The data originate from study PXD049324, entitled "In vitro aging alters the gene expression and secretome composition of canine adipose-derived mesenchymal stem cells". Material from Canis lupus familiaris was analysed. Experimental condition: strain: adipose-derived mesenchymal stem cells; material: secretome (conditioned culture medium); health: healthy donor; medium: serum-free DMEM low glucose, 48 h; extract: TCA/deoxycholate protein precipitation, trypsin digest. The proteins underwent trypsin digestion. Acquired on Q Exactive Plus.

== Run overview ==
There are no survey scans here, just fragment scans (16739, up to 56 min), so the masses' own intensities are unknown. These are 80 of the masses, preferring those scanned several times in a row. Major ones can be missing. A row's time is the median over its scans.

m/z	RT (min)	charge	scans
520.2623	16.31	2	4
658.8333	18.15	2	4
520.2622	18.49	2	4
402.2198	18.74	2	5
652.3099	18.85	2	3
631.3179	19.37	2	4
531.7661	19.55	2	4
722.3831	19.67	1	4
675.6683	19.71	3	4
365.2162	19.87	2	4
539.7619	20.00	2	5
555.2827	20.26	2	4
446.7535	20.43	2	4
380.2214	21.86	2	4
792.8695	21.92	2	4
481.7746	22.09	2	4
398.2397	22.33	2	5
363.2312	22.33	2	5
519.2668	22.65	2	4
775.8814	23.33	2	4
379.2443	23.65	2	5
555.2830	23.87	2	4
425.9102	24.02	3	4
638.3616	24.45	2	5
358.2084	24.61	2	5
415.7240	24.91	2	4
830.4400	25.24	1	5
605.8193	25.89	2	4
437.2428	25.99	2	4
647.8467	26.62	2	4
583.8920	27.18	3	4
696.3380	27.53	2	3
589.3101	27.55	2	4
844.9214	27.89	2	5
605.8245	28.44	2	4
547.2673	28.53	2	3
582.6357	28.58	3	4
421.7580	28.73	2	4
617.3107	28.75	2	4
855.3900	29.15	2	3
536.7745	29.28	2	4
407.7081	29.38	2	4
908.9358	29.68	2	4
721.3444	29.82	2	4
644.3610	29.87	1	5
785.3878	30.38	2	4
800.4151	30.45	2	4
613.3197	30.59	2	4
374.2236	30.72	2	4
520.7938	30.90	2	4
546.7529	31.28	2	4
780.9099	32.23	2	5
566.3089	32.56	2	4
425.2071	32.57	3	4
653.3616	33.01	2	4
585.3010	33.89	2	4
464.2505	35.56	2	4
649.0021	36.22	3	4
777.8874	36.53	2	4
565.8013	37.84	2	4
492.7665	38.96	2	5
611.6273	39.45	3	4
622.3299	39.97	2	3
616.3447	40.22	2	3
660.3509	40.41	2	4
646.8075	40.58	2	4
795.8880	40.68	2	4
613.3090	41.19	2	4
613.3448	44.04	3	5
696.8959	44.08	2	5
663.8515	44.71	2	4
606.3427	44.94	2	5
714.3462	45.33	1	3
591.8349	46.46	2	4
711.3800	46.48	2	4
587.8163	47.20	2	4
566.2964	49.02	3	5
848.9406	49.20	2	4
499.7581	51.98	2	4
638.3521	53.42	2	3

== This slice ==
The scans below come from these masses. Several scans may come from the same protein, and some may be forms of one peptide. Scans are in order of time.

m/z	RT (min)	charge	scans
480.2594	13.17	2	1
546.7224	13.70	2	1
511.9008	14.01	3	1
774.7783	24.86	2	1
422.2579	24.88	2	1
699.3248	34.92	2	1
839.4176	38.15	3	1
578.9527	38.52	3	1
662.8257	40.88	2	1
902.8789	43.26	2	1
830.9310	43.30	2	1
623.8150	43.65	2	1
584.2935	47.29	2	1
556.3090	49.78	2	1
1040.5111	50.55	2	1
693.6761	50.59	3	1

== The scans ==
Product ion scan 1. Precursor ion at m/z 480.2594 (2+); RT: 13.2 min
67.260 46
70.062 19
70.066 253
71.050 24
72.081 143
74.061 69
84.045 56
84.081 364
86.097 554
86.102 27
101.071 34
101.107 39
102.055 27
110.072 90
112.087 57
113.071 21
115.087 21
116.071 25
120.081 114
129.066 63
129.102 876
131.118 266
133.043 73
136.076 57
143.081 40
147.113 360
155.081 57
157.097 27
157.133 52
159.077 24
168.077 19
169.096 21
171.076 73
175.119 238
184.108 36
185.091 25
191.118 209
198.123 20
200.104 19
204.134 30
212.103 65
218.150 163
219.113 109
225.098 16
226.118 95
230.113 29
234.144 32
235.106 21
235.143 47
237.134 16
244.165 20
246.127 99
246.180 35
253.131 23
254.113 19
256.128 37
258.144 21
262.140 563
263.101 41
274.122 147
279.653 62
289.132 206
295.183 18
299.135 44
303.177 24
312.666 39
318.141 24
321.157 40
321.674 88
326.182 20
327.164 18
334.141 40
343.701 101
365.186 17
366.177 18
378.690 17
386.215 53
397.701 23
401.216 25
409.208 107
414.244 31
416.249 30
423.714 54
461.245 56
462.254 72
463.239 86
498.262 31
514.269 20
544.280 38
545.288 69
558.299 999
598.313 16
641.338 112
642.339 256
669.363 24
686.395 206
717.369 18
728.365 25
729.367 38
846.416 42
Top candidate: IC[Carbamidomethyl]KPGTAGR, 90%
Protein: Laminin subunit alpha-2 (LAMA2, A0A8I3RRA4)
Fragment matches:
mz,ion
70.07,immonium P
74.06,immonium T
84.08,immonium K-NH3
86.10,immonium L/I
101.11,immonium K
112.09,immonium R-NH3
133.04,immonium C(cam)
175.12,y1
212.10,GTA-H2O internal
230.11,GTA internal
246.13,a2
256.13,PGT internal
274.12,b2
279.65,y6++
303.18,y3
327.16,PGTA internal
343.70,y7++
386.22,y4-H2O
423.71,y8++
461.25,y5
558.30,y6
669.36,y7-NH3
686.40,y7
728.37,b7
846.42,y8

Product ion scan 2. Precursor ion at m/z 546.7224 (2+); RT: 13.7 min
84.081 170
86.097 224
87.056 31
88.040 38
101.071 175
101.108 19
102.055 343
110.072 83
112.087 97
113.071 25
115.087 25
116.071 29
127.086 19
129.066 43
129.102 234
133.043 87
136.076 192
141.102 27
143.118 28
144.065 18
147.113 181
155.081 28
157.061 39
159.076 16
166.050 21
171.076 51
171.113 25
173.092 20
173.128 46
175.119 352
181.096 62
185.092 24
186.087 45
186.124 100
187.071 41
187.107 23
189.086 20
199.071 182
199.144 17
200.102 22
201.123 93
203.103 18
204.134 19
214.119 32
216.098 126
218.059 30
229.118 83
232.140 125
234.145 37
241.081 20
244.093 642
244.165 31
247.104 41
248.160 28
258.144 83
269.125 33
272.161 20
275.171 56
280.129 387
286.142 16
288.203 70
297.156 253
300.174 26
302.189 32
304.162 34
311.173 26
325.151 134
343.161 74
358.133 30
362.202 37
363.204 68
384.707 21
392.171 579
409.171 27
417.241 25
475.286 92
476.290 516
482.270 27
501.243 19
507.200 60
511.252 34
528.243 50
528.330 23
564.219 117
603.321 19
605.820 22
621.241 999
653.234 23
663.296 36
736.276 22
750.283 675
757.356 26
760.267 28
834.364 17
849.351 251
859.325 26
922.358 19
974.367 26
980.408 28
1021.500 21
Top candidate: ENVEGGDC[Carbamidomethyl]GR, 99%
Protein: Laminin subunit alpha-2 (LAMA2, A0A8I3RRA4)
Fragment matches:
mz,ion
87.06,immonium N
88.04,immonium D
102.06,a1
112.09,immonium R-NH3
133.04,immonium C(cam)
159.08,EG-CO internal
175.12,y1
186.12,NV-CO internal
187.07,EG internal
201.12,VE-CO internal
214.12,NV internal
216.10,a2
218.06,C[Carbamidomethyl]G internal
229.12,VE internal
232.14,y2
244.09,b2
286.14,VEG internal
325.15,b3-H2O
343.16,b3
392.17,y3
507.20,y4
564.22,y5
621.24,y6
750.28,y7
849.35,y8

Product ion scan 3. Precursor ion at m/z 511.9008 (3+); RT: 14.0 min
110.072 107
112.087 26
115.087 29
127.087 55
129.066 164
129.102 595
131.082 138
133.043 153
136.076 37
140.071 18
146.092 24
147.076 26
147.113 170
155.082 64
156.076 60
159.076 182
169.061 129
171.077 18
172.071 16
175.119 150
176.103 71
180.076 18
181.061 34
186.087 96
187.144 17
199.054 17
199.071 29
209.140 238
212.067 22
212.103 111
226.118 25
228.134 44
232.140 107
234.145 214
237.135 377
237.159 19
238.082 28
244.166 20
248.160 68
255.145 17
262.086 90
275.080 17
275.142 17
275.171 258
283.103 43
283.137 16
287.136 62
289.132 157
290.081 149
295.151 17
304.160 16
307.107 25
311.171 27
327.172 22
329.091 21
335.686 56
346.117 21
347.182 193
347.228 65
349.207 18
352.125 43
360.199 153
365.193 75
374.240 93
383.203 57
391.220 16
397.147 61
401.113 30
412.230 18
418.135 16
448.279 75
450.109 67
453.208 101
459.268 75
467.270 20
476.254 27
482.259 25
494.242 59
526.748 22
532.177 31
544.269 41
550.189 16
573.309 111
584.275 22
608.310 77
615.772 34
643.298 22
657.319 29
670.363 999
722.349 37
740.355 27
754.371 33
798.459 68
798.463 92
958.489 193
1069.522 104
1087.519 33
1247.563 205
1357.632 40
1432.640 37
Top candidate: TGQC[Carbamidomethyl]EC[Carbamidomethyl]KPNVQGR, 99%
Protein: Laminin subunit alpha-2 (LAMA2, A0A8I3RRA4)
Fragment matches:
mz,ion
112.09,immonium R-NH3
131.08,a2
133.04,immonium C(cam)
159.08,b2
175.12,y1
232.14,y2
287.14,b3
311.17,PNV internal
327.17,y6-NH3++
335.69,y6++
346.12,GQC[Carbamidomethyl] internal
360.20,y3
391.22,y7-NH3++
450.11,C[Carbamidomethyl]EC[Carbamidomethyl] internal
459.27,y4
544.27,y9++
573.31,y5
615.77,y10-NH3++
670.36,y6
798.46,y7
958.49,y8
1069.52,y9-H2O
1247.56,y10
1432.64,y12
Another precursor seems to contribute: EGNNC[Carbamidomethyl]TLSK, charge 2, m/z 511.73; its peaks: y1 147.11, y2 234.15, y3 347.23, y4 448.28, y5 608.31, y6 722.35

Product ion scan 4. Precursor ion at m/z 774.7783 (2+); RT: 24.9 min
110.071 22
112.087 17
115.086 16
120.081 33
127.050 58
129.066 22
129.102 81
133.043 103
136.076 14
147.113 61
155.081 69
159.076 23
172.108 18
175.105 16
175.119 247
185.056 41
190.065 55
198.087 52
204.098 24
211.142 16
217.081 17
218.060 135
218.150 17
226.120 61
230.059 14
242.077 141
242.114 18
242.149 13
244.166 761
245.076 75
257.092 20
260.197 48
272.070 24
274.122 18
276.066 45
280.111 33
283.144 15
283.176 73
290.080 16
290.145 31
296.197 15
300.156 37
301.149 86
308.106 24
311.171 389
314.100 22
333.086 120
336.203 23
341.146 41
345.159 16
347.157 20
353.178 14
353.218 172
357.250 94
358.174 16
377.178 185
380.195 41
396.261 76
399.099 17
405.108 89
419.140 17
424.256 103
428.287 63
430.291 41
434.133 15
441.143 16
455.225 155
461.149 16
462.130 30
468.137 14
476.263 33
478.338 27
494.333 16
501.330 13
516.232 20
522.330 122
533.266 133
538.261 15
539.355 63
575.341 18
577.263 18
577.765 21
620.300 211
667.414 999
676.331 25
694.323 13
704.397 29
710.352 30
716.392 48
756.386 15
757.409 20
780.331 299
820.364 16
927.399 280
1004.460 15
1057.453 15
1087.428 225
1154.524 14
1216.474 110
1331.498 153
Top candidate: GC[Carbamidomethyl]DEC[Carbamidomethyl]FC[Carbamidomethyl]SGVSDR, 99%
Protein: Laminin subunit alpha-2 (LAMA2, A0A8I3RRA4)
Fragment matches:
mz,ion
112.09,immonium R-NH3
120.08,immonium F
133.04,immonium C(cam)
175.12,y1
190.07,a2
218.06,b2
290.15,y2
333.09,b3
377.18,y3
405.11,C[Carbamidomethyl]DE internal
434.13,a4
462.13,b4
468.14,C[Carbamidomethyl]FC[Carbamidomethyl] internal
533.27,y5
620.30,y6
780.33,y7
927.40,y8
1087.43,y9
1216.47,y10
1331.50,y11

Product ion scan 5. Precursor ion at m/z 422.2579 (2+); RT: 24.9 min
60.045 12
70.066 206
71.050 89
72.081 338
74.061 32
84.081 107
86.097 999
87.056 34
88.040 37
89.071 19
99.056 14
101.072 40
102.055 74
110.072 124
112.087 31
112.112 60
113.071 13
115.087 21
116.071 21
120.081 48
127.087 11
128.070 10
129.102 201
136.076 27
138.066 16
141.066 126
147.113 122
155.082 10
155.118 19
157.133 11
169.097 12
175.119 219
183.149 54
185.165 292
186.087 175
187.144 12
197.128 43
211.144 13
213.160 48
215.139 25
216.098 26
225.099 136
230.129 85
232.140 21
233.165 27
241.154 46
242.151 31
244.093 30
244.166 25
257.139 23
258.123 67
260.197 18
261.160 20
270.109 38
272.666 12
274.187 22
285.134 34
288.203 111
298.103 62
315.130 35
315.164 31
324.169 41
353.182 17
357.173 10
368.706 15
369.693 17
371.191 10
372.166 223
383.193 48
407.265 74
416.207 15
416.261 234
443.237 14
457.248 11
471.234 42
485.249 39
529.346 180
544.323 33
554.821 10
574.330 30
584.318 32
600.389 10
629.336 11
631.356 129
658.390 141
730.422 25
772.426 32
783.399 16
Top candidate: LVSHFIK, 99%
Protein: Uridine phosphorylase 1 (UPP1, A0A8C0N440)
Fragment matches:
mz,ion
60.05,immonium S
72.08,immonium V
84.08,immonium K-NH3
86.10,immonium L/I
110.07,immonium H
120.08,immonium F
129.10,y1-H2O
147.11,y1
185.17,a2
213.16,b2
260.20,y2
272.67,y4++
324.17,VSH internal
372.17,SHF internal
407.27,y3
471.23,VSHF internal
485.25,SHFI internal
544.32,y4
584.32,b5
631.36,y5
730.42,y6

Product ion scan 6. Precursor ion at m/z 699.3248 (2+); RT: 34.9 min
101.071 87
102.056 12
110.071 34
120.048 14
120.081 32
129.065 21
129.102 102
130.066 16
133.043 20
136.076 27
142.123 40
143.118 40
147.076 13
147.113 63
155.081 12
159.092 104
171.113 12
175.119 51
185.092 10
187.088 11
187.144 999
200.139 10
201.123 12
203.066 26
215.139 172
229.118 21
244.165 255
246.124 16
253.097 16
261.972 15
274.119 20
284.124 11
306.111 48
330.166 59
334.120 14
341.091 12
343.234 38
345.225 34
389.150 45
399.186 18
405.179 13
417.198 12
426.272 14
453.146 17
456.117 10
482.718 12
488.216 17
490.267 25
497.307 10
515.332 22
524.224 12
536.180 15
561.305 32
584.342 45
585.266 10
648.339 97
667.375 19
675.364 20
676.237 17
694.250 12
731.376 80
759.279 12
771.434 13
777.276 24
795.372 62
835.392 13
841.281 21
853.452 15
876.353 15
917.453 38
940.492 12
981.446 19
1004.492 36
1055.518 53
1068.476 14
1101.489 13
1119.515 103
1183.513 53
Top candidate: TIDSWM[Oxidation]SAM[Oxidation]VPK, 99%
Protein: Serpin family E member 2 (SERPINE2, A0A8P0TUR7)
Fragment matches:
mz,ion
129.10,y1-H2O
147.11,y1
159.09,immonium W
187.14,a2
201.12,ID-CO internal
203.07,DS internal
215.14,b2
229.12,ID internal
244.17,y2
246.12,SW-CO internal
274.12,SW internal
306.11,M[Oxidation]SA internal
330.17,b3
334.12,WM[Oxidation] internal
343.23,y3
399.19,b4-H2O
405.18,SAM[Oxidation]V internal
417.20,b4
426.27,y4-CH4SO
453.15,M[Oxidation]SAM[Oxidation] internal
482.72,y8-NH3++
490.27,y4
497.31,y5-CH4SO
536.18,DSWM[Oxidation] internal
561.31,y5
584.34,y6-CH4SO
585.27,b5-H2O
648.34,y6
731.38,y7-CH4SO
795.37,y7
917.45,y8-CH4SO
981.45,y8
1004.49,y9-CH4SO
1068.48,y9
1119.52,y10-CH4SO
1183.51,y10

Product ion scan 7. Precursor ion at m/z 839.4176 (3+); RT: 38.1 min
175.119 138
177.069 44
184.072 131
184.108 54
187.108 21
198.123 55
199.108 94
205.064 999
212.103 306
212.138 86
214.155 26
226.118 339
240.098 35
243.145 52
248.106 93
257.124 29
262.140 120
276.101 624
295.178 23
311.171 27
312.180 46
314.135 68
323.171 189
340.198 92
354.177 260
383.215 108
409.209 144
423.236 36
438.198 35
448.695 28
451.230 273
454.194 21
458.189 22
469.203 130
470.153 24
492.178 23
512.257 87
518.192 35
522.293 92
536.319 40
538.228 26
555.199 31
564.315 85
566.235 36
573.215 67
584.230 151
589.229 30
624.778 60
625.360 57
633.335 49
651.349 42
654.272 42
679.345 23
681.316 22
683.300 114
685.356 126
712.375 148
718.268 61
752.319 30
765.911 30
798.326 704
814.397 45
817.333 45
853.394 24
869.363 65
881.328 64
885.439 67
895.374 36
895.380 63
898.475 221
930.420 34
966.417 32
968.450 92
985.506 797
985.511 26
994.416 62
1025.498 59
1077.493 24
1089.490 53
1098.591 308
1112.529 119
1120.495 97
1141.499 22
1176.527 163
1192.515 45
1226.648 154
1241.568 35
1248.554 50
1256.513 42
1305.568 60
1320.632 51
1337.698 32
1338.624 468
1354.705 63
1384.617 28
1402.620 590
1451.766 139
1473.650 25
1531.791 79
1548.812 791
Top candidate: VAPQQDDVDPPQQISVSSLEAHR, 99%
Protein: Laminin subunit alpha-2 (LAMA2, A0A8I3RRA4)
Fragment matches:
mz,ion
175.12,y1
312.18,y2
323.17,PPQ internal
354.18,PQQ internal
383.22,y3
438.20,DPPQ internal
451.23,PPQQ internal
458.19,QDDV internal
469.20,PQQD internal
512.26,y4
564.32,PPQQI internal
584.23,PQQDD internal
651.35,PPQQIS internal
683.30,PQQDDV internal
712.38,y6
765.91,y14-H2O++
898.48,y8
985.51,y9
1098.59,y10
1226.65,y11
1354.71,y12
1451.77,y13
1531.79,y14-NH3
1548.81,y14
Another precursor seems to contribute: M[Oxidation]GAPESGM[Oxidation]AEYLFDK, charge 2, m/z 839.36; its peaks: b2 205.06, y2 262.14, b3 276.10, y3 409.21, y4 522.29, b6 589.23, y5 685.36, y6 814.40, y7 885.44, y9 1089.49, y10 1176.53, y11 1305.57, y12 1402.62, y13 1473.65

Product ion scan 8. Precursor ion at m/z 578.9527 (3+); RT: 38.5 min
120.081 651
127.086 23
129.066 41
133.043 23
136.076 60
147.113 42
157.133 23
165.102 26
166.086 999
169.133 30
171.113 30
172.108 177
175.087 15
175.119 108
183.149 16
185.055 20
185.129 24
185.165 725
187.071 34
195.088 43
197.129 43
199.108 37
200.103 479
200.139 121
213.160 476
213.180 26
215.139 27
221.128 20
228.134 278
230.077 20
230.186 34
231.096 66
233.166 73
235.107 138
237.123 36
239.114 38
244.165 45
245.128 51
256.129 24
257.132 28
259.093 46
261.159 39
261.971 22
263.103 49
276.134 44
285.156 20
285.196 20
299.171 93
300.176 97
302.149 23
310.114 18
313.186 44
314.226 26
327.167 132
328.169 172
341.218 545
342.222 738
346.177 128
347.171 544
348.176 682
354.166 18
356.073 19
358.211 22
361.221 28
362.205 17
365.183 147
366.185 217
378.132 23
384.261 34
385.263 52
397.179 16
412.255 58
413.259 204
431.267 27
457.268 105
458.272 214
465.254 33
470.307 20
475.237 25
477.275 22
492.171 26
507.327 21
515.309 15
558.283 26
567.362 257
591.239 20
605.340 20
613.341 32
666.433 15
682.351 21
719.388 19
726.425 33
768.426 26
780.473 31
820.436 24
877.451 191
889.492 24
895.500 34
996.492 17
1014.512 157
Top candidate: EELFTTHGTNFPVSR, 99%
Protein: Laminin subunit alpha-2 (LAMA2, A0A8I3RRA4)
Fragment matches:
mz,ion
120.08,immonium F
172.11,y3-H2O++
175.12,y1
221.13,y4-NH3++
231.10,a2
245.13,y2-NH3
259.09,b2
354.17,b3-H2O
361.22,y3
458.27,y4
558.28,y10++
605.34,y5
682.35,y12++
719.39,y6
820.44,y7
877.45,y8
996.49,y9-H2O
1014.51,y9
Another precursor seems to contribute: DFDNVPPVVR, charge 2, m/z 579.30; its peaks: b2 263.10, b3 378.13, y4 470.31, b4 492.17, y5 567.36, b5 591.24, y6 666.43, y7 780.47, y8 895.50

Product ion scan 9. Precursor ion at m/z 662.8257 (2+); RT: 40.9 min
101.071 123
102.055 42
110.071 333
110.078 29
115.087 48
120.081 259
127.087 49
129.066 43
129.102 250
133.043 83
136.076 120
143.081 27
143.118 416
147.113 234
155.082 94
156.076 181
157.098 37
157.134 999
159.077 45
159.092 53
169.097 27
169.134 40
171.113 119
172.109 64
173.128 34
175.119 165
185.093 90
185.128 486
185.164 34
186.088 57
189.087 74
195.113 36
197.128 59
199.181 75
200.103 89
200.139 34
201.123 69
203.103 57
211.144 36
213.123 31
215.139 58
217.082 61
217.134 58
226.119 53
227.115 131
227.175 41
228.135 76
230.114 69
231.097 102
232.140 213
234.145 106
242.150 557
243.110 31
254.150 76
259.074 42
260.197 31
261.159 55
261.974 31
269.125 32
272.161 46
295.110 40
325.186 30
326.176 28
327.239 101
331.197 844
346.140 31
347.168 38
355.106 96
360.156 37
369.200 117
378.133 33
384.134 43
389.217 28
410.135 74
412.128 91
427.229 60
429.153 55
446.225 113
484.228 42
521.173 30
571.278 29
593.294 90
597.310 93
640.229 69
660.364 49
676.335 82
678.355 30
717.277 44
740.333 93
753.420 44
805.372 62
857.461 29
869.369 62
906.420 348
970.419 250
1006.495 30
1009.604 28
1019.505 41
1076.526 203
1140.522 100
Top candidate: ALGITEM[Oxidation]FDPSK, 99%
Protein: Serpin family E member 2 (SERPINE2, A0A8P0TUR7)
Fragment matches:
mz,ion
102.06,immonium E
120.08,immonium F
129.10,y1-H2O
147.11,y1
157.13,a2
185.13,b2
234.15,y2
242.15,b3
254.15,GIT-H2O internal
272.16,GIT internal
331.20,y3
360.16,FDP internal
378.13,TEM[Oxidation] internal
410.14,M[Oxidation]FD internal
446.23,y4
593.29,y5
676.34,y6-CH4SO
740.33,y6
805.37,y7-CH4SO
869.37,y7
906.42,y8-CH4SO
970.42,y8
1019.51,y9-CH4SO
1076.53,y10-CH4SO
1140.52,y10

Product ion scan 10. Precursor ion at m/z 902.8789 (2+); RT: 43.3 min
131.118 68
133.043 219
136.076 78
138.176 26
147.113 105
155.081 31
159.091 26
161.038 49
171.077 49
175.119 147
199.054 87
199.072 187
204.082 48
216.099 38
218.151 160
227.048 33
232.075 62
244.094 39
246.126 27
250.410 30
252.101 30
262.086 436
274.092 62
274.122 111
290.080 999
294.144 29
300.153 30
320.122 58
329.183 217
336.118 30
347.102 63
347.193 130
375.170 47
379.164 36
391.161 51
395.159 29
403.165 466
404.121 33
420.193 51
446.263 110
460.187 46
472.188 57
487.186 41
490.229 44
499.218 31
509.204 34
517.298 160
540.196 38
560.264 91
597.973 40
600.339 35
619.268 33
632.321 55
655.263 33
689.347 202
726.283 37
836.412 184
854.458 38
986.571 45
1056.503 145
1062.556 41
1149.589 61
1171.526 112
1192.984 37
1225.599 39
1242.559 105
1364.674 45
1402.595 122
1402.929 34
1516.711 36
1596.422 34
Top candidate: C[Carbamidomethyl]ELC[Carbamidomethyl]ADGYFGDAVEAK, 99%
Protein: Laminin subunit alpha-2 (LAMA2, A0A8I3RRA4)
Fragment matches:
mz,ion
133.04,a1
136.08,immonium Y
147.11,y1
218.15,y2
232.08,C[Carbamidomethyl]A internal
244.09,ADG internal
246.13,LC[Carbamidomethyl]-CO internal
262.09,a2
274.12,LC[Carbamidomethyl] internal
290.08,b2
300.15,AVE internal
320.12,FGD internal
329.18,y3-H2O
336.12,DGY internal
347.10,C[Carbamidomethyl]AD internal
347.19,y3
375.17,a3
391.16,FGDA internal
403.17,b3
404.12,C[Carbamidomethyl]ADG internal
446.26,y4
460.19,LC[Carbamidomethyl]AD internal
517.30,y5
632.32,y6
689.35,y7
836.41,y8
1056.50,y10
1171.53,y11
1242.56,y12
1402.60,y13

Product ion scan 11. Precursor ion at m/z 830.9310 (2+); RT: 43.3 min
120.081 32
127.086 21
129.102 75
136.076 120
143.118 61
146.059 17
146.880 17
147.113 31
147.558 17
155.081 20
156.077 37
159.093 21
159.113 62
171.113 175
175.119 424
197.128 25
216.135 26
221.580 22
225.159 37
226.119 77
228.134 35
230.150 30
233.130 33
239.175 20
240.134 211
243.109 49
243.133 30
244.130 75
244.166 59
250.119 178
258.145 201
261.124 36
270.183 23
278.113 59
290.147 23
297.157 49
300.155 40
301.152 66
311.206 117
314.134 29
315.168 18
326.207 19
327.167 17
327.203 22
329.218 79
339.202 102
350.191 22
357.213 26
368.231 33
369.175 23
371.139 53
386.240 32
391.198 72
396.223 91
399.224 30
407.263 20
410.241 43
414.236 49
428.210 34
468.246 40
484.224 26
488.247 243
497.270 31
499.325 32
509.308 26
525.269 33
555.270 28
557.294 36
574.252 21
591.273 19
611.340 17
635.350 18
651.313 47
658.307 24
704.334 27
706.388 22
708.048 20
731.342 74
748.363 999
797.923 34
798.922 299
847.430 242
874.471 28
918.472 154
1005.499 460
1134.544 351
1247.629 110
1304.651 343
Top candidate: LGSVGLESAVPYPTDR, 99%
Protein: Laminin subunit alpha-2 (LAMA2, A0A8I3RRA4)
Fragment matches:
mz,ion
136.08,immonium Y
143.12,a2
171.11,b2
175.12,y1
197.13,VP internal
226.12,GSV-H2O internal
230.15,a3
233.13,PY-CO internal
240.13,b3-H2O
243.13,LE internal
244.13,GSV internal
258.15,b3
261.12,PY internal
270.18,VGL internal
290.15,y2
300.16,GLE internal
301.15,GSVG internal
314.13,PTD internal
329.22,a4
339.20,b4-H2O
357.21,b4
386.24,a5
391.20,y3
396.22,b5-H2O
399.22,VGLE internal
414.24,b5
488.25,y4
509.31,b6-H2O
574.25,PYPTD internal
651.31,y5
731.34,y6-NH3
748.36,y6
847.43,y7
918.47,y8
1005.50,y9
1134.54,y10
1247.63,y11
1304.65,y12

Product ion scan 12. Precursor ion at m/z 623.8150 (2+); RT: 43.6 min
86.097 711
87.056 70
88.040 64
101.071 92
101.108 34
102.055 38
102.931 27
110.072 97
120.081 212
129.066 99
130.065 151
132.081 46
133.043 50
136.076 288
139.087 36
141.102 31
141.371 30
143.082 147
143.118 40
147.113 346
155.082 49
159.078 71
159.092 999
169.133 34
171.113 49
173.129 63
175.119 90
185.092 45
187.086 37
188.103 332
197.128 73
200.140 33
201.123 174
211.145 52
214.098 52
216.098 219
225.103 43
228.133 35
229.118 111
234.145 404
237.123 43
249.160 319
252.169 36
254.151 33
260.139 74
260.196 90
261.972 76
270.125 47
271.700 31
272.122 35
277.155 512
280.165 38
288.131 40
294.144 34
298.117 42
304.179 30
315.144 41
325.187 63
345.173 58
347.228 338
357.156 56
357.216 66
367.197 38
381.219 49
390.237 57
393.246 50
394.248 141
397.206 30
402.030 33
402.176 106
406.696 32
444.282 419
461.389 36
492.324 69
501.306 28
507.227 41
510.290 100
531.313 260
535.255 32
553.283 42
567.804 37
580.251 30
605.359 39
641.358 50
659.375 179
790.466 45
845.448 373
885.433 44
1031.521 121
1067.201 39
Top candidate: NTWWQSPSIK, 99%
Protein: Laminin subunit alpha-2 (LAMA2, A0A8I3RRA4)
Fragment matches:
mz,ion
86.10,immonium L/I
87.06,a1
101.07,immonium Q
101.11,immonium K
147.11,y1
159.09,immonium W
173.13,SI-CO internal
185.09,SP internal
188.10,a2
201.12,SI internal
216.10,b2
260.20,y2
272.12,SPS internal
315.14,WQ internal
347.23,y3
402.18,b3
444.28,y4
531.31,y5
641.36,y6-H2O
659.38,y6
845.45,y7
1031.52,y8

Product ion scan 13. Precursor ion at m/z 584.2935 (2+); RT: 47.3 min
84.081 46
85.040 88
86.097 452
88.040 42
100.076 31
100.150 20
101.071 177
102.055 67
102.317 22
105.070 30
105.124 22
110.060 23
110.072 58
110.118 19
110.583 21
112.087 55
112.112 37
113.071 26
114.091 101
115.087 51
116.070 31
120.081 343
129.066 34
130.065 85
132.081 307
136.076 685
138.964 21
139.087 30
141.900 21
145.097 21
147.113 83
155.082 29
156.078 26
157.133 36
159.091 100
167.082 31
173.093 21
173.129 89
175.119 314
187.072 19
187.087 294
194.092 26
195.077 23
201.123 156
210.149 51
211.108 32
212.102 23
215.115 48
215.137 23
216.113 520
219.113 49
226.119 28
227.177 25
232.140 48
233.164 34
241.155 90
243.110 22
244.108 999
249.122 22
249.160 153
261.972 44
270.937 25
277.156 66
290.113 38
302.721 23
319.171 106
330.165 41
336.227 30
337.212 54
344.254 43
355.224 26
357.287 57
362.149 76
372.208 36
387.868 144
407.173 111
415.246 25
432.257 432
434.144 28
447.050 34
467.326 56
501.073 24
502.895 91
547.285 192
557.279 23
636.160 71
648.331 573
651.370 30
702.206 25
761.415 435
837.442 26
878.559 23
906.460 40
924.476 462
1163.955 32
Top candidate: GWYLTDISGR, 99%
Protein: Laminin subunit alpha-2 (LAMA2, A0A8I3RRA4)
Fragment matches:
mz,ion
86.10,immonium L/I
88.04,immonium D
112.09,immonium R-NH3
136.08,immonium Y
159.09,immonium W
173.13,IS-CO internal
175.12,y1
201.12,IS internal
215.12,y2-NH3
215.14,LT internal
216.11,a2
232.14,y2
244.11,b2
249.16,YL-CO internal
277.16,YL internal
319.17,y3
330.17,LTD internal
372.21,y7-H2O++
407.17,b3
432.26,y4
547.29,y5
648.33,y6
761.42,y7
906.46,y8-H2O
924.48,y8

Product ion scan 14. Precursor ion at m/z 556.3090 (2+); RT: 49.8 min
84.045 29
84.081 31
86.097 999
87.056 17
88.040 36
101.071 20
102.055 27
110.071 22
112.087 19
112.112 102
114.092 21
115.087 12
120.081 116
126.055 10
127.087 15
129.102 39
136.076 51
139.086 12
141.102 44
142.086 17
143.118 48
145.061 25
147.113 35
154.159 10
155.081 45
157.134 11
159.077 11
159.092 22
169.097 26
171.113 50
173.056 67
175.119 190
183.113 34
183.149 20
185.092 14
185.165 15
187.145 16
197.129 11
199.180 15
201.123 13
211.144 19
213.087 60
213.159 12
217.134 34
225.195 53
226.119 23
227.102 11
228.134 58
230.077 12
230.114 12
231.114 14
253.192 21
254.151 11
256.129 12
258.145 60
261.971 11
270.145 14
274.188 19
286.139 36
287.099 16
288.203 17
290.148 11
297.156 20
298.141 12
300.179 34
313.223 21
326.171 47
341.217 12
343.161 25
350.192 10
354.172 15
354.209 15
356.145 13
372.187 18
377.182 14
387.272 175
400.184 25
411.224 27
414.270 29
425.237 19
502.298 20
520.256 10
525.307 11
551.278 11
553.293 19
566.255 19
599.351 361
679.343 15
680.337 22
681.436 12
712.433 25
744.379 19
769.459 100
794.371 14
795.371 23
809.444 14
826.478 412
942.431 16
Top candidate: DGLGGLPDLVR, 99%
Protein: Ubiquitin carboxyl-terminal hydrolase (USP5, A0A8C0P3K1)
Fragment matches:
mz,ion
86.10,immonium L/I
88.04,a1
112.09,immonium R-NH3
143.12,GL-CO internal
145.06,a2
171.11,GL internal
173.06,b2
175.12,y1
183.15,LP-CO internal
185.09,PD-CO internal
185.17,LV-CO internal
211.14,LP internal
213.09,PD internal
213.16,LV internal
228.13,GLG internal
258.15,a3
274.19,y2
286.14,b3
300.18,y5++
326.17,LPD internal
341.22,LGGL internal
343.16,b4
372.19,a5
387.27,y3
400.18,b5
425.24,PDLV internal
502.30,y4
599.35,y5
712.43,y6
769.46,y7
809.44,y8-NH3
826.48,y8

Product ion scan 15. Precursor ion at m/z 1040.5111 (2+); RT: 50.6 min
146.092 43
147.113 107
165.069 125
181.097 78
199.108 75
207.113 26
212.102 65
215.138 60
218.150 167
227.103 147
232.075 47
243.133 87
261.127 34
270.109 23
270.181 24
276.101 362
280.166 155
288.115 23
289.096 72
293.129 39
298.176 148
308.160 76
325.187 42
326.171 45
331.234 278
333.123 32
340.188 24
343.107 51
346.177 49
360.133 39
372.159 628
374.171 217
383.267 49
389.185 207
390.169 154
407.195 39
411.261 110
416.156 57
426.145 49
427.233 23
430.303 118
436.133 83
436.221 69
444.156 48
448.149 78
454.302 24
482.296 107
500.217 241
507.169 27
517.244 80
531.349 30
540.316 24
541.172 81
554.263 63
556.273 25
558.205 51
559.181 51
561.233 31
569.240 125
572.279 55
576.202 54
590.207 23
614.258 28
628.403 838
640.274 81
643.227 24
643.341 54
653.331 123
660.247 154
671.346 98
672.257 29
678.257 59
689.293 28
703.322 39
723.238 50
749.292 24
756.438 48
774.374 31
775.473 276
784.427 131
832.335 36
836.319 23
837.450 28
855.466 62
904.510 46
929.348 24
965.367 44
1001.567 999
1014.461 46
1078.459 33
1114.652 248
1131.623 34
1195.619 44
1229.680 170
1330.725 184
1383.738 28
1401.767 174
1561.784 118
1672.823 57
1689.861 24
Top candidate: ELM[Oxidation]QC[Carbamidomethyl]ATDLPEFPTVLAK as its M+1 isotope, 99%
Protein: Uridine phosphorylase 1 (UPP1, A0A8C0N440)
Fragment matches:
mz,ion
147.11,y1
181.10,PT-H2O internal
199.11,PT internal
215.14,a2
218.15,y2
227.10,PE internal
232.08,C[Carbamidomethyl]A internal
243.13,b2
261.13,LM[Oxidation] internal
276.10,M[Oxidation]Q internal
280.17,PTV-H2O internal
289.10,QC[Carbamidomethyl] internal
298.18,PTV internal
326.17,b3-CH4SO
331.23,y3
333.12,C[Carbamidomethyl]AT internal
340.19,LPE internal
346.18,FPT internal
360.13,QC[Carbamidomethyl]A internal
372.16,b3-H2O
374.17,PEF internal
389.19,LM[Oxidation]Q internal
390.17,b3
411.26,PTVL internal
430.30,y4
436.13,M[Oxidation]QC[Carbamidomethyl] internal
448.15,C[Carbamidomethyl]ATD internal
482.30,PTVLA internal
500.22,b4-H2O
507.17,M[Oxidation]QC[Carbamidomethyl]A internal
531.35,y5
614.26,b5-CH4SO
628.40,y6
660.25,b5-H2O
678.26,b5
749.29,b6
775.47,y7
832.34,b7-H2O
904.51,y8
965.37,b8
1001.57,y9
1014.46,b9-CH4SO
1078.46,b9
1114.65,y10
1229.68,y11
1330.73,y12
1383.74,y13-H2O
1401.77,y13
1561.78,y14
1672.82,y15-NH3
1689.86,y15

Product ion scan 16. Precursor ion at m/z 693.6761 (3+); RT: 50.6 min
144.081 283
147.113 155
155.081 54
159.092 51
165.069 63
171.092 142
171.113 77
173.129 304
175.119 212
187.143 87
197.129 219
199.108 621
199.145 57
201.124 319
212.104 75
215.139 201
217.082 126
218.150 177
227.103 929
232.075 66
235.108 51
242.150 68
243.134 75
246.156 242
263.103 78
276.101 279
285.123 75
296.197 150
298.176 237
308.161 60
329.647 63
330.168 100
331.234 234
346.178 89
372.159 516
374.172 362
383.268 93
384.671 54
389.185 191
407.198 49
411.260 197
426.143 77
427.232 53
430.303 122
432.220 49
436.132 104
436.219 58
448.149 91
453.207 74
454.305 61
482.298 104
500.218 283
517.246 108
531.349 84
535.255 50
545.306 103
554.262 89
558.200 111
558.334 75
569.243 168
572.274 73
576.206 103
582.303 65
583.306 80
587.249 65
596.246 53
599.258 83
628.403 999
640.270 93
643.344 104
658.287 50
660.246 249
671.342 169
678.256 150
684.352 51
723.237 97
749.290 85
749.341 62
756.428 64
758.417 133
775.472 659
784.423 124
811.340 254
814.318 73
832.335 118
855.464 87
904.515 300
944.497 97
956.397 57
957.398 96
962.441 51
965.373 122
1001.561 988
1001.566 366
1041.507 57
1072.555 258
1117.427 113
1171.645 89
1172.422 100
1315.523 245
Top candidate: ELM[Oxidation]QC[Carbamidomethyl]ATDLPEFPTVLAK, 99%
Protein: Uridine phosphorylase 1 (UPP1, A0A8C0N440)
Fragment matches:
mz,ion
147.11,y1
201.12,y2-NH3
215.14,a2
218.15,y2
243.13,b2
298.18,PTV internal
330.17,TDL internal
331.23,y3
346.18,FPT internal
372.16,b3-H2O
374.17,PEF internal
389.19,LM[Oxidation]Q internal
411.26,PTVL internal
430.30,y4
436.13,M[Oxidation]QC[Carbamidomethyl] internal
448.15,C[Carbamidomethyl]ATD internal
482.30,PTVLA internal
500.22,b4-H2O
531.35,y5
572.27,PEFPT internal
628.40,y6
660.25,b5-H2O
671.34,PEFPTV internal
678.26,b5
749.29,b6
775.47,y7
832.34,b7-H2O
904.52,y8
965.37,b8
1001.57,y9
Another precursor seems to contribute: ITVAGWNVLADAR, charge 2, m/z 693.38; its peaks: y1 175.12, y2 246.16, y4 432.22, y5 545.31, y7 758.42, y8 944.50, y10 1072.56

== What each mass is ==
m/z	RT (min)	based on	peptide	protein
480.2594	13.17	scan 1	IC[Carbamidomethyl]KPGTAGR	LAMA2
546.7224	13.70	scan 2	ENVEGGDC[Carbamidomethyl]GR	LAMA2
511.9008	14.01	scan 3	TGQC[Carbamidomethyl]EC[Carbamidomethyl]KPNVQGR	LAMA2
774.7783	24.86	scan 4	GC[Carbamidomethyl]DEC[Carbamidomethyl]FC[Carbamidomethyl]SGVSDR	LAMA2
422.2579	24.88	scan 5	LVSHFIK	UPP1
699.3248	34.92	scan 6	TIDSWM[Oxidation]SAM[Oxidation]VPK	SERPINE2
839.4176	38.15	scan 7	VAPQQDDVDPPQQISVSSLEAHR	LAMA2
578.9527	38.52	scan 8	EELFTTHGTNFPVSR	LAMA2
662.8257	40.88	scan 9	ALGITEM[Oxidation]FDPSK	SERPINE2
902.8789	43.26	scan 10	C[Carbamidomethyl]ELC[Carbamidomethyl]ADGYFGDAVEAK	LAMA2
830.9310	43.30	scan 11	LGSVGLESAVPYPTDR	LAMA2
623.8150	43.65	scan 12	NTWWQSPSIK	LAMA2
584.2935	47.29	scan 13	GWYLTDISGR	LAMA2
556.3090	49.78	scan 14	DGLGGLPDLVR	USP5
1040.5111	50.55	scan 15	ELM[Oxidation]QC[Carbamidomethyl]ATDLPEFPTVLAK as its M+1 isotope	UPP1
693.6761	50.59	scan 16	ELM[Oxidation]QC[Carbamidomethyl]ATDLPEFPTVLAK	UPP1

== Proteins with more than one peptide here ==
- Scans 1, 2, 3, 4, 7, 8, 10, 11, 12 and 13: 10 peptides of Laminin subunit alpha-2 (LAMA2, A0A8I3RRA4). These scans cover residues 104-113, 487-496, 511-523, 539-548, 551-573, 654-668, 697-712, 885-893, 895-910 and 931-943 of its 3119 residues.
- Scans 5, 15 and 16: 2 peptides of Uridine phosphorylase 1 (UPP1, A0A8C0N440). These scans cover residues 189-206 and 298-304 of its 311 residues.
- Scans 6 and 9: 2 peptides of Serpin family E member 2 (SERPINE2, A0A8P0TUR7). These scans cover residues 276-287 and 310-321 of its 421 residues.